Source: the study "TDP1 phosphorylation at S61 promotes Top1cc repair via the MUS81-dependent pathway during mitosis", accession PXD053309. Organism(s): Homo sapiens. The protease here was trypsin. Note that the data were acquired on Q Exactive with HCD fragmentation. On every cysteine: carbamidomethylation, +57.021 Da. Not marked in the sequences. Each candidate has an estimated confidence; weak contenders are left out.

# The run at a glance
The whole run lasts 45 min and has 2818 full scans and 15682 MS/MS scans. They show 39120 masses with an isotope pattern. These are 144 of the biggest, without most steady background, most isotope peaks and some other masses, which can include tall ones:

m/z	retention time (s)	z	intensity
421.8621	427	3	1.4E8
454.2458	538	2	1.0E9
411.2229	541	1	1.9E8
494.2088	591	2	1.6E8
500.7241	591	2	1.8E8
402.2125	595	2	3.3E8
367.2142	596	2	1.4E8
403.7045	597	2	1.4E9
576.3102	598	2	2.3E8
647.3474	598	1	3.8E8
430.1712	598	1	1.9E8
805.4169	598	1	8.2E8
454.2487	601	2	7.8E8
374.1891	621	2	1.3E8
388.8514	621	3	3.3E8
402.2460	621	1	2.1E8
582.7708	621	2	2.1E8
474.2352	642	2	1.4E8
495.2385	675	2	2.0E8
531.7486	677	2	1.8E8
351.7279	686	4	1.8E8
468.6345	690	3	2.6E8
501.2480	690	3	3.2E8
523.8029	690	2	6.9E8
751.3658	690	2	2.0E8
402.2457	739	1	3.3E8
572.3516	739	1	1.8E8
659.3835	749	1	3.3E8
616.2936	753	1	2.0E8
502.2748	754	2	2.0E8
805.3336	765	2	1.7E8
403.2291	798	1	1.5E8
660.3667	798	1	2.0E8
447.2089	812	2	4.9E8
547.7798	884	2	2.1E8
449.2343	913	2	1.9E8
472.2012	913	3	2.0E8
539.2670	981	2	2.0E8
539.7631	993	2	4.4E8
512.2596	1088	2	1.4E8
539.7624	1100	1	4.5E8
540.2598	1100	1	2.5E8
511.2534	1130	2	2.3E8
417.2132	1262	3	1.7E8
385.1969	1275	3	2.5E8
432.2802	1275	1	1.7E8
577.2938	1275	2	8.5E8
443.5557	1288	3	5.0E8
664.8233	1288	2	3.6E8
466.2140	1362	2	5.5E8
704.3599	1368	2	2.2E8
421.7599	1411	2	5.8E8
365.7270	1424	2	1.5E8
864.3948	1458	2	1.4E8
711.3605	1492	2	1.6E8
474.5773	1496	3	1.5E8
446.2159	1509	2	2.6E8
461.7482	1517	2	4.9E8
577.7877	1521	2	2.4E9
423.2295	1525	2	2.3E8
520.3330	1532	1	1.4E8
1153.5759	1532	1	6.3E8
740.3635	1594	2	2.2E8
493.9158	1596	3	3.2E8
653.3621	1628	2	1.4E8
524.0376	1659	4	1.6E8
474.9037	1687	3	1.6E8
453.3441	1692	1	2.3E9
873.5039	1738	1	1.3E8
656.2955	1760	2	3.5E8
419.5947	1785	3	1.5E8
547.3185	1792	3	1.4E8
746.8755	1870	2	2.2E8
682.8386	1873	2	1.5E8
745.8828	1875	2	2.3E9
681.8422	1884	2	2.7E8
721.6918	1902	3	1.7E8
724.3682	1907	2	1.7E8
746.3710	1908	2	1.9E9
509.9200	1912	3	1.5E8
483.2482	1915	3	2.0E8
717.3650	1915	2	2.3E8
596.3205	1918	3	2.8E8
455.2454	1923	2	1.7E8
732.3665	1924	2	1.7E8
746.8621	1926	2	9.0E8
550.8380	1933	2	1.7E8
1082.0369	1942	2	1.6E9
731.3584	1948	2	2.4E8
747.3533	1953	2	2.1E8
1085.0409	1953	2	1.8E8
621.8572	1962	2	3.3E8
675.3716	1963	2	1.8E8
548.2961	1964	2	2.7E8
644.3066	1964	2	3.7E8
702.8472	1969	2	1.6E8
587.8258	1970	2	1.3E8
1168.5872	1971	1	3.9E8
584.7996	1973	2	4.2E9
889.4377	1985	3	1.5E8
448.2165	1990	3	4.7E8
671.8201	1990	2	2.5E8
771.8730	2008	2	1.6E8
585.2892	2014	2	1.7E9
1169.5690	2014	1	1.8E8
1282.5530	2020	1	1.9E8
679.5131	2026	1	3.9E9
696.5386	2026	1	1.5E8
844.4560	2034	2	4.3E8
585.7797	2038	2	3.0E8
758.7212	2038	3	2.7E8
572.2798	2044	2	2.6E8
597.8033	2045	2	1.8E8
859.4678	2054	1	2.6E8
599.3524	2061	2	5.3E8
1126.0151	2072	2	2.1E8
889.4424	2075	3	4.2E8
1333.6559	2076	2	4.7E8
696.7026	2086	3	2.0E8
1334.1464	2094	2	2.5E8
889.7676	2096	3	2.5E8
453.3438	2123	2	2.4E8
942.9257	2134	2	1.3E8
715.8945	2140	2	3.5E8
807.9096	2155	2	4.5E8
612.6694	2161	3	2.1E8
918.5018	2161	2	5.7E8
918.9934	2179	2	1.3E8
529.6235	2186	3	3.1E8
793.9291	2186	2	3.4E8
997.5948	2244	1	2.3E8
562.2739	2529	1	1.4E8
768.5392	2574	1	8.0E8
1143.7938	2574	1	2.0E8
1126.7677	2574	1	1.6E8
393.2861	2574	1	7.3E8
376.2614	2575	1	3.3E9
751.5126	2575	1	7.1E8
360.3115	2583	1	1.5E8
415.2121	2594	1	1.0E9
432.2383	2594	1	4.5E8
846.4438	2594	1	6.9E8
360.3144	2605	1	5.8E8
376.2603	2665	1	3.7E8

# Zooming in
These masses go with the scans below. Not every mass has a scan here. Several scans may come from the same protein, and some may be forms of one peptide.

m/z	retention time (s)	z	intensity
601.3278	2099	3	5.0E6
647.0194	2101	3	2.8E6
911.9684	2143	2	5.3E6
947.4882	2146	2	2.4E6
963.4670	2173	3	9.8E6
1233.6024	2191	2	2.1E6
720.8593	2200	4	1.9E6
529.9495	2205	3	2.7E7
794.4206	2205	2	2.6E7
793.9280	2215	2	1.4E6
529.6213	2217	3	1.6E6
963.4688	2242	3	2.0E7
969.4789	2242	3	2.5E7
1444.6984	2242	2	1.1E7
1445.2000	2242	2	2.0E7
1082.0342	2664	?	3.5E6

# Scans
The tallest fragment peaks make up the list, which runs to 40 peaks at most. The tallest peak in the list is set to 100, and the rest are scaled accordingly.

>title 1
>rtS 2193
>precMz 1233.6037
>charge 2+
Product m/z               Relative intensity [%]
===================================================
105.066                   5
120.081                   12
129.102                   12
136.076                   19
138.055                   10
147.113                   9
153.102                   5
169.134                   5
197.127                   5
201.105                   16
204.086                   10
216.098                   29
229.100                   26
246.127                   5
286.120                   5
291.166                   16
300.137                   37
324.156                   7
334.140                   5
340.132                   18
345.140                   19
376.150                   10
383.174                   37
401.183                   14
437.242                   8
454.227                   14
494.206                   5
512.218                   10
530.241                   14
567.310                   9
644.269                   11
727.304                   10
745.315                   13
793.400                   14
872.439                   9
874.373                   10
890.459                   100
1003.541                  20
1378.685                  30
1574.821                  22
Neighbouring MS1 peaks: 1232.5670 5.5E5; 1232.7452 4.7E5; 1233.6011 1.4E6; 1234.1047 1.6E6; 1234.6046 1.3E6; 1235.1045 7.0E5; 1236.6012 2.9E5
First choice: SQEPMATFPVPYDLPPELYGSK (high)
Source protein: Tyrosyl-DNA phosphodiesterase 1 (TDP1, Q9NUW8)
Ion assignments: 120.08 [imm(F)], 129.10 [y1-H2O], 136.08 [imm(Y)], 147.11 [y1], 169.13 [int PV-CO], 197.13 [int PV], 201.11 [int PM-CO], 216.10 [b2], 229.10 [int PM], 291.17 [y3], 300.14 [int PMA], 324.16 [int PPE], 345.14 [b3], 376.15 [int PYD], 401.18 [int PMAT], 454.23 [y4], 567.31 [y5], 644.27 [b6], 727.30 [b7-H2O], 745.32 [b7], 793.40 [y7], 872.44 [y8-H2O], 874.37 [b8-H2O], 890.46 [y8], 1003.54 [y9], 1378.69 [y12], 1574.82 [y14]

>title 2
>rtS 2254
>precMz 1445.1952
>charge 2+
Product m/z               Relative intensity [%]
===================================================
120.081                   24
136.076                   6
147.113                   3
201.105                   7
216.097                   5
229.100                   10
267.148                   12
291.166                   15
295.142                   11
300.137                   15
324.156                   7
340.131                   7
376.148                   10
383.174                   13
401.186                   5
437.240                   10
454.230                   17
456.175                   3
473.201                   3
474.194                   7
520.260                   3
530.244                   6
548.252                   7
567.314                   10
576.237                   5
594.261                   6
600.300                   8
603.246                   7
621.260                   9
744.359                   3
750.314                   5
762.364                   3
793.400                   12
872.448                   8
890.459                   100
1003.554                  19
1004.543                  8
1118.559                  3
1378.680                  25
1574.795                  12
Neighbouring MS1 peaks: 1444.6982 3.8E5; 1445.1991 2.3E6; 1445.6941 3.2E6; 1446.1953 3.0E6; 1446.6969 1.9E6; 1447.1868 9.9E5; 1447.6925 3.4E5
First choice: FFAGSQEPMATFPVPYDLPPELYGSK via the M+1 peak (medium); or FFAGSQ(+0.98)EPMATFPVPYDLPPELYGSK (very low)
The extra dalton could be deamidation or an isotope peak.
Source protein: Tyrosyl-DNA phosphodiesterase 1 (TDP1, Q9NUW8)
Ion assignments (first sequence): 120.08 [imm(F)], 136.08 [imm(Y)], 147.11 [y1], 201.11 [int PM-CO], 216.10 [int SQ], 229.10 [int PM], 267.15 [a2], 291.17 [y3], 295.14 [b2], 300.14 [int PMA], 324.16 [int PPE], 376.15 [int PYD], 401.19 [int PMAT], 437.24 [int LPPE], 454.23 [y4], 548.25 [int PMATF], 567.31 [y5], 600.30 [int PPELY], 621.26 [b6-NH3], 750.31 [b7-NH3], 793.40 [y7], 872.45 [y8-H2O], 890.46 [y8], 1003.55 [y9], 1118.56 [y10], 1378.68 [y12], 1574.80 [y14]

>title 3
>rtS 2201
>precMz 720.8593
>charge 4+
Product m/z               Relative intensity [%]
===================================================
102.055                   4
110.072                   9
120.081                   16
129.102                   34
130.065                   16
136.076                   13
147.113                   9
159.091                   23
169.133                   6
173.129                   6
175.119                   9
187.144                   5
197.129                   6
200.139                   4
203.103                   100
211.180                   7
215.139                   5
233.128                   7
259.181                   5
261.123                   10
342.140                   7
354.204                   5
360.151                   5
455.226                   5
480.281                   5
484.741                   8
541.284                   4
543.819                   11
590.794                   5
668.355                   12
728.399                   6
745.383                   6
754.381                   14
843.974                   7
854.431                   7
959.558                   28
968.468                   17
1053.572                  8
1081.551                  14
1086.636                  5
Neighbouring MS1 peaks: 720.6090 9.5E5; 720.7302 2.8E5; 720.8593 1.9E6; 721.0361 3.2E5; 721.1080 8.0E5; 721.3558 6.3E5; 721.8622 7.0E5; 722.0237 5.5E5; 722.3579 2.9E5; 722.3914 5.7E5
First choice: DRPWIWNIPYVKAPDTHGNMWVPS via the M+1 peak (fairly high)
Source protein: Tyrosyl-DNA phosphodiesterase 1 (TDP1, Q9NUW8)
Ion assignments: 110.07 [imm(H)], 136.08 [imm(Y)], 159.09 [imm(W)], 169.13 [int VP-CO], 197.13 [int VP], 200.14 [int KA], 203.10 [y2], 233.13 [int PY-CO], 261.12 [int PY], 484.74 [b7 2+], 541.28 [b8 2+], 668.36 [b5], 754.38 [b19 3+], 854.43 [b6], 968.47 [b7], 1081.55 [b8]

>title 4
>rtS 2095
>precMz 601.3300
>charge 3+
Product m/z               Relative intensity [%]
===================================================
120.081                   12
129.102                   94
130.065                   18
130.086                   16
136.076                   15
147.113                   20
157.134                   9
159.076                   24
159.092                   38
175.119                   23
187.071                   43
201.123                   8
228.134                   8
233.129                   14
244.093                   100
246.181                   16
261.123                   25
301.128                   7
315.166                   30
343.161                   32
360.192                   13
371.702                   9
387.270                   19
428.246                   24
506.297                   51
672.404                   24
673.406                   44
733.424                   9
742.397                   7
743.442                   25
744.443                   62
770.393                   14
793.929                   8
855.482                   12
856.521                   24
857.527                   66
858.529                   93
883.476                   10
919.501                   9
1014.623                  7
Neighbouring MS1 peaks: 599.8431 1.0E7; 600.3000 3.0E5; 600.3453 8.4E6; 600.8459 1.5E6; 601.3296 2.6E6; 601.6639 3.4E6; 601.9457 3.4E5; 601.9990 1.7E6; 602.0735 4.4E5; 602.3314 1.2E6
First choice: SKDRPWIWNIPYVK (high)
Source protein: Tyrosyl-DNA phosphodiesterase 1 (TDP1, Q9NUW8)
Ion assignments: 129.10 [y1-H2O], 130.09 [y1-NH3], 136.08 [imm(Y)], 147.11 [y1], 159.09 [imm(W)], 246.18 [y2], 506.30 [y4], 733.42 [y6], 742.40 [a6], 770.39 [b6], 793.93 [y12 2+], 855.48 [a7], 883.48 [b7], 919.50 [y7]

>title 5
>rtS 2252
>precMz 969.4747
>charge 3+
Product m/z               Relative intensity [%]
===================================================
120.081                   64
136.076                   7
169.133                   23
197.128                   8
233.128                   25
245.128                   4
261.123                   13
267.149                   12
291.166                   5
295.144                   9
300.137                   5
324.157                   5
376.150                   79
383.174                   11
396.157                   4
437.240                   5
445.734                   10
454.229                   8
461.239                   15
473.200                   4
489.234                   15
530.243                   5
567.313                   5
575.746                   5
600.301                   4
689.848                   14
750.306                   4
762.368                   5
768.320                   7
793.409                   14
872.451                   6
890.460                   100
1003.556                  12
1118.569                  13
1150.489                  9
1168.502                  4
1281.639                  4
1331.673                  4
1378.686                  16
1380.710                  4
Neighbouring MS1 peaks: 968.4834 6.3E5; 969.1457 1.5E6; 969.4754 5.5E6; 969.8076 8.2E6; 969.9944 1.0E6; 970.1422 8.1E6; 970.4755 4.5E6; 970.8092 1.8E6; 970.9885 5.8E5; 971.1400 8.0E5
First choice: FFAGSQEPM(+15.99)ATFPVPYDLPPELYGSK via the M+2 peak (low); or FFAGSQ(+0.98)EPM(+15.99)ATFPVPYDLPPELYGSK via the M+1 peak (very low)
The extra dalton could be deamidation or an isotope peak.
Source protein: Tyrosyl-DNA phosphodiesterase 1 (TDP1, Q9NUW8)
Ion assignments (first sequence): 120.08 [imm(F)], 136.08 [imm(Y)], 169.13 [int PV-CO], 197.13 [int PV], 233.13 [int PY-CO], 245.13 [int FP], 261.12 [int PY], 267.15 [a2], 291.17 [y3], 295.14 [b2], 324.16 [int PPE], 376.15 [int PYD], 437.24 [int LPPE], 445.73 [y8 2+], 454.23 [y4], 489.23 [int PYDL], 567.31 [y5], 600.30 [int PPELY], 689.85 [y12 2+], 750.31 [b7-NH3], 793.41 [y7], 872.45 [y8-H2O], 890.46 [y8], 1118.57 [y10], 1281.64 [y11], 1378.69 [y12]

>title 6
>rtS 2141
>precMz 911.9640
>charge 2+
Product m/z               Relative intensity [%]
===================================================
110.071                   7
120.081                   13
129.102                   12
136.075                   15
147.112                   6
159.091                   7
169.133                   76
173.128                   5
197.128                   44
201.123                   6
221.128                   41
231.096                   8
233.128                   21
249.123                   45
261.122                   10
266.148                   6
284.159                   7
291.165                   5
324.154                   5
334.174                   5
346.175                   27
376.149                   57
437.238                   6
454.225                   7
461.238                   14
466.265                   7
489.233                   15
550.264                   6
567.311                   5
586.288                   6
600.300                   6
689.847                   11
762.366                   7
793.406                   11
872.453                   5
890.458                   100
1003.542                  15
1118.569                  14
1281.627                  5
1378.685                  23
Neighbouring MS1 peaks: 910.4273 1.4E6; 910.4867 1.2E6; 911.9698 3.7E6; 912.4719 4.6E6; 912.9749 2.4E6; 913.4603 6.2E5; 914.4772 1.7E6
Compared with scan 1, this peptide measures about 643.28 Da lighter. Recurring here: that scan's y1, y3, y4, y5, y7, y8, y9 and y12.
First choice: TFPVPYDLPPELYGSK (high)
Source protein: Tyrosyl-DNA phosphodiesterase 1 (TDP1, Q9NUW8)
Ion assignments: 120.08 [imm(F)], 129.10 [y1-H2O], 136.08 [imm(Y)], 147.11 [y1], 169.13 [int PV-CO], 197.13 [int PV], 221.13 [a2], 233.13 [int PY-CO], 249.12 [b2], 261.12 [int PY], 291.17 [y3], 324.15 [int PPE], 334.17 [int LYG], 346.18 [b3], 376.15 [int PYD], 437.24 [int LPPE], 454.23 [y4], 489.23 [int PYDL], 567.31 [y5], 586.29 [int PYDLP], 600.30 [int PPELY], 689.85 [y12 2+], 793.41 [y7], 872.45 [y8-H2O], 890.46 [y8], 1003.54 [y9], 1118.57 [y10], 1281.63 [y11], 1378.69 [y12]

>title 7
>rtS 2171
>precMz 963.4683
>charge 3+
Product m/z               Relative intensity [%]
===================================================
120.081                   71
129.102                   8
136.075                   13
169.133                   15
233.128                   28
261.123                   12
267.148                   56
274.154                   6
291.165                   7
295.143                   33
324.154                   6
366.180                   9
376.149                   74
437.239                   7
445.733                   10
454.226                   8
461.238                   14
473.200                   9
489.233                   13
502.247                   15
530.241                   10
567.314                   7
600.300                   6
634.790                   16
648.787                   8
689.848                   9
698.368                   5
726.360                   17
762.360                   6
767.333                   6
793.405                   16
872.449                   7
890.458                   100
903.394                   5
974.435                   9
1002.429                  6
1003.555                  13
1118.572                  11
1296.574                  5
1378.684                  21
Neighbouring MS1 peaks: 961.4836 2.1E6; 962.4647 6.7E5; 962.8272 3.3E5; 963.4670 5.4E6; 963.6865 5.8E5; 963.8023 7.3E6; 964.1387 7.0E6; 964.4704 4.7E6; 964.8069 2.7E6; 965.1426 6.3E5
Against scan 1, the neutral mass is about 422.19 Da heavier. The peaks in common include that scan's y3, y4, y5, y7, y8 and y12. Moved by the same mass: that scan's b3 to 767.33 (b7 here).
First choice: FFAGSQEPMATFPVPYDLPPELYGSK (fairly high)
Source protein: Tyrosyl-DNA phosphodiesterase 1 (TDP1, Q9NUW8)
Ion assignments: 120.08 [imm(F)], 129.10 [y1-H2O], 136.08 [imm(Y)], 233.13 [int PY-CO], 261.12 [int PY], 267.15 [a2], 291.17 [y3], 295.14 [b2], 324.15 [int PPE], 366.18 [b3], 376.15 [int PYD], 437.24 [int LPPE], 445.73 [y8 2+], 454.23 [y4], 489.23 [int PYDL], 567.31 [y5], 600.30 [int PPELY], 689.85 [y12 2+], 767.33 [b7], 793.41 [y7], 872.45 [y8-H2O], 890.46 [y8], 1118.57 [y10], 1296.57 [b12-H2O], 1378.68 [y12]

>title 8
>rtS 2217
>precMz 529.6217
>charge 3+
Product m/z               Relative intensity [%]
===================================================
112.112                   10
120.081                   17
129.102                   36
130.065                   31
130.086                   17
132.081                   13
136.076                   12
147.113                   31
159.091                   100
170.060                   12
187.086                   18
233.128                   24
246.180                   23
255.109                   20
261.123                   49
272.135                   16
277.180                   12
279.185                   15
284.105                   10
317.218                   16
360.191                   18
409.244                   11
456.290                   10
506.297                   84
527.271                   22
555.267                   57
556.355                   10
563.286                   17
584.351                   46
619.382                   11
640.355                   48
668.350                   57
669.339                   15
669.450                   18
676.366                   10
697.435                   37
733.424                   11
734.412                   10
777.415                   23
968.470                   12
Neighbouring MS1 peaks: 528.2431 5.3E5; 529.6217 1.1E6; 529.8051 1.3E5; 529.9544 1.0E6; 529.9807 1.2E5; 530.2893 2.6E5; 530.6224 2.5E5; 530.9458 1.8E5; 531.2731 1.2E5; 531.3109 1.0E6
Against scan 4, this peptide measures about 215.12 Da lighter. The peaks in common include scan 4's y1, y2, y4 and y6. Shifted by that mass: scan 4's b6 to 555.27 (b4 here), b7 to 668.35 (b5 here).
First choice: DRPWIWNIPYVK (high)
Source protein: Tyrosyl-DNA phosphodiesterase 1 (TDP1, Q9NUW8)
Ion assignments: 129.10 [y1-H2O], 130.09 [y1-NH3], 136.08 [imm(Y)], 147.11 [y1], 159.09 [imm(W)], 233.13 [int PY-CO], 246.18 [y2], 255.11 [b2-NH3], 261.12 [int PY], 272.14 [b2], 360.19 [int PYV], 409.24 [y3], 506.30 [y4], 527.27 [a4], 555.27 [b4], 619.38 [y5], 640.36 [a5], 668.35 [b5], 733.42 [y6], 968.47 [b7]

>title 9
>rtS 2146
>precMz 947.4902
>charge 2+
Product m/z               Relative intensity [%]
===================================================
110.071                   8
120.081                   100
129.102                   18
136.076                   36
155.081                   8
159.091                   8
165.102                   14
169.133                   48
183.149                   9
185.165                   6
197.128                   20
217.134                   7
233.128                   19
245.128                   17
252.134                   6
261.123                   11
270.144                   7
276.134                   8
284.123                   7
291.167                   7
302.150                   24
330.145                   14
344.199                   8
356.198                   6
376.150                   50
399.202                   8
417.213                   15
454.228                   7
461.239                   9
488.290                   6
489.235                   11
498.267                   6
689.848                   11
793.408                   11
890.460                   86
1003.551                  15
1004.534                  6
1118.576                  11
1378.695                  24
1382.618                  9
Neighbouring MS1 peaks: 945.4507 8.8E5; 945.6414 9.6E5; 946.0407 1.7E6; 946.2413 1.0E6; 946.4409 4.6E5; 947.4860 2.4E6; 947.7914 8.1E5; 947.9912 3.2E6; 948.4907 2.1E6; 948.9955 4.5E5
Against scan 6, this peptide measures about 71.05 Da heavier. Recurring here: that scan's y3, y4, y7, y8, y9, y10, y12 and y12 2+.
First choice: ATFPVPYDLPPELYGSK (high)
Source protein: Tyrosyl-DNA phosphodiesterase 1 (TDP1, Q9NUW8)
Ion assignments: 120.08 [imm(F)], 129.10 [y1-H2O], 136.08 [imm(Y)], 155.08 [b2-H2O], 169.13 [int PV-CO], 197.13 [int PV], 217.13 [int FP-CO], 233.13 [int PY-CO], 245.13 [int FP], 261.12 [int PY], 291.17 [y3], 302.15 [b3-H2O], 344.20 [int FPV], 376.15 [int PYD], 399.20 [b4-H2O], 417.21 [b4], 454.23 [y4], 489.24 [int PYDL], 498.27 [b5-H2O], 689.85 [y12 2+], 793.41 [y7], 890.46 [y8], 1003.55 [y9], 1118.58 [y10], 1378.70 [y12]

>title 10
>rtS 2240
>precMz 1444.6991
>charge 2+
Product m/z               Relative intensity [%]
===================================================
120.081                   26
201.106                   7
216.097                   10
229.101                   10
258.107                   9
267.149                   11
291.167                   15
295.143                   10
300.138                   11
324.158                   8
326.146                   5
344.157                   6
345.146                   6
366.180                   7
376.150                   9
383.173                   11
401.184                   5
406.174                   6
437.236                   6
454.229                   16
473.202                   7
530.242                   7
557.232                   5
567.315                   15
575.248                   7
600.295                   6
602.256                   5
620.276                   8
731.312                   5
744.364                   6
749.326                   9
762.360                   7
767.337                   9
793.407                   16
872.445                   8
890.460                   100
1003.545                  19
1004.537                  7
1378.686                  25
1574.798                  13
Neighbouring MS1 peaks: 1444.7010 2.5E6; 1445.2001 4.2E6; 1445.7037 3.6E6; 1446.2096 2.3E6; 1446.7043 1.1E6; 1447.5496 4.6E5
Same neutral mass as scan 7, in a different charge state. Recurring here: scan 7's b3, b7, y3, y4, y5, y7, y8 and y12.
First choice: FFAGSQEPMATFPVPYDLPPELYGSK (fairly high)
Source protein: Tyrosyl-DNA phosphodiesterase 1 (TDP1, Q9NUW8)
Ion assignments: 120.08 [imm(F)], 201.11 [int PM-CO], 216.10 [int SQ], 229.10 [int PM], 258.11 [int QE], 267.15 [a2], 291.17 [y3], 295.14 [b2], 300.14 [int PMA], 344.16 [int AGSQ], 366.18 [b3], 376.15 [int PYD], 401.18 [int PMAT], 437.24 [int LPPE], 454.23 [y4], 567.32 [y5], 620.28 [b6-H2O], 749.33 [b7-H2O], 767.34 [b7], 793.41 [y7], 872.45 [y8-H2O], 890.46 [y8], 1003.55 [y9], 1378.69 [y12], 1574.80 [y14]

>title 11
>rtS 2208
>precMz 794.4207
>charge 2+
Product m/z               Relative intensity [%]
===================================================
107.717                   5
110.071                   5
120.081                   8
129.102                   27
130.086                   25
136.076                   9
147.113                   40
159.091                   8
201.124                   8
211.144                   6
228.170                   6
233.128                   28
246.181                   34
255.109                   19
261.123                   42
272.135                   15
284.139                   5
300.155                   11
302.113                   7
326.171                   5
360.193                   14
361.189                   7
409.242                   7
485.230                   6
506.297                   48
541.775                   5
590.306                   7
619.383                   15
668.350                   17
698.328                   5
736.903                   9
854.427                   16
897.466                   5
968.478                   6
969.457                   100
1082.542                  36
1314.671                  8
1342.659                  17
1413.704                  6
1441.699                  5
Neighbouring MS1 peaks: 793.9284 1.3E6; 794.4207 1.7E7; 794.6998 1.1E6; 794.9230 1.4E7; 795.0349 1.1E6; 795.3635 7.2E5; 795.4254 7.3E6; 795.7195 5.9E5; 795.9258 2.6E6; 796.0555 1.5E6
Against scan 8, this peptide measures about 0.98 Da heavier. The peaks in common include scan 8's b2, b5, y1, y2, y3, y4 and y5. Shifted by that mass: that scan's b7 to 969.46.
First choice: DRPWIWN(+0.98)IPYVK (high)
Source protein: Tyrosyl-DNA phosphodiesterase 1 (TDP1, Q9NUW8)
Ion assignments: 129.10 [y1-H2O], 130.09 [y1-NH3], 136.08 [imm(Y)], 147.11 [y1], 159.09 [imm(W)], 211.14 [int IP], 228.17 [y2-H2O], 233.13 [int PY-CO], 246.18 [y2], 255.11 [b2-NH3], 261.12 [int PY], 272.14 [b2], 284.14 [int PW], 302.11 [int WN(+0.98)], 326.17 [int N(+0.98)IP], 360.19 [int PYV], 409.24 [y3], 485.23 [b7 2+], 506.30 [y4], 541.78 [b8 2+], 590.31 [b9 2+], 619.38 [y5], 668.35 [b5], 698.33 [int PWIWN(+0.98)], 736.90 [y11 2+], 854.43 [b6], 969.46 [b7], 1082.54 [b8], 1342.66 [b10]

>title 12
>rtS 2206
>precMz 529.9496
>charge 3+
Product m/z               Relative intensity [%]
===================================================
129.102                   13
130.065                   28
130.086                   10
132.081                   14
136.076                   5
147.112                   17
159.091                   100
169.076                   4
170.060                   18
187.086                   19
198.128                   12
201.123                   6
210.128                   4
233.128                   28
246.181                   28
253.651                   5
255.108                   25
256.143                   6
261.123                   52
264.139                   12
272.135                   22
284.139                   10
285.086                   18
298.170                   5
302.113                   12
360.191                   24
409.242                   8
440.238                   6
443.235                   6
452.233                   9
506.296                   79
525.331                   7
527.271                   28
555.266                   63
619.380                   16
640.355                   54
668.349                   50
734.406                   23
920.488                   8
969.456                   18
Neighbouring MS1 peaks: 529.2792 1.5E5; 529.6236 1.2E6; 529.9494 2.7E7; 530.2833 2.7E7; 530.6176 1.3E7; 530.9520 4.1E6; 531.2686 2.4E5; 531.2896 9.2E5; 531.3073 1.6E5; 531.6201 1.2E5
Same neutral mass as scan 11, in a different charge state and at about the same time. The peaks in common include scan 11's b2, b5, b7, y1, y2, y3, y4 and y5.
First choice: DRPWIWN(+0.98)IPYVK (high)
Source protein: Tyrosyl-DNA phosphodiesterase 1 (TDP1, Q9NUW8)
Ion assignments: 129.10 [y1-H2O], 130.09 [y1-NH3], 136.08 [imm(Y)], 147.11 [y1], 159.09 [imm(W)], 233.13 [int PY-CO], 246.18 [y2], 253.65 [y4 2+], 255.11 [b2-NH3], 256.14 [int PW-CO], 261.12 [int PY], 272.14 [b2], 284.14 [int PW], 302.11 [int WN(+0.98)], 360.19 [int PYV], 409.24 [y3], 440.24 [int RPW], 452.23 [y7-NH3 2+], 506.30 [y4], 527.27 [a4], 555.27 [b4], 619.38 [y5], 640.36 [a5], 668.35 [b5], 734.41 [y6], 920.49 [y7], 969.46 [b7]

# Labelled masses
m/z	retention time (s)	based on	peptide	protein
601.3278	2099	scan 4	SKDRPWIWNIPYVK	TDP1
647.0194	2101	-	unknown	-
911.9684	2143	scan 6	TFPVPYDLPPELYGSK	TDP1
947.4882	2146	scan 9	ATFPVPYDLPPELYGSK	TDP1
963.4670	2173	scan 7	FFAGSQEPMATFPVPYDLPPELYGSK	TDP1
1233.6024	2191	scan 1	SQEPMATFPVPYDLPPELYGSK	TDP1
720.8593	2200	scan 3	DRPWIWNIPYVKAPDTHGNMWVPS via the M+1 peak	TDP1
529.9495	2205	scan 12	DRPWIWN(+0.98)IPYVK	TDP1
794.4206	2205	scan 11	DRPWIWN(+0.98)IPYVK	TDP1
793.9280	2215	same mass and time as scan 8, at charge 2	DRPWIWNIPYVK	TDP1
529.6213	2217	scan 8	DRPWIWNIPYVK	TDP1
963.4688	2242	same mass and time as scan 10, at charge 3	FFAGSQEPMATFPVPYDLPPELYGSK	TDP1
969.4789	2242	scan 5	FFAGSQEPM(+15.99)ATFPVPYDLPPELYGSK via the M+2 peak (uncertain)	TDP1
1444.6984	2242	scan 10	FFAGSQEPMATFPVPYDLPPELYGSK	TDP1
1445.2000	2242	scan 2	FFAGSQEPMATFPVPYDLPPELYGSK via the M+1 peak (uncertain)	TDP1
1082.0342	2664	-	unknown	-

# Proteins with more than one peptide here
- Scans 1, 2, 3, 4, 5, 6, 7, 8, 9, 10, 11 and 12: 7 peptides of Tyrosyl-DNA phosphodiesterase 1 (TDP1, Q9NUW8). These scans cover residues 559-608 of its 608 residues.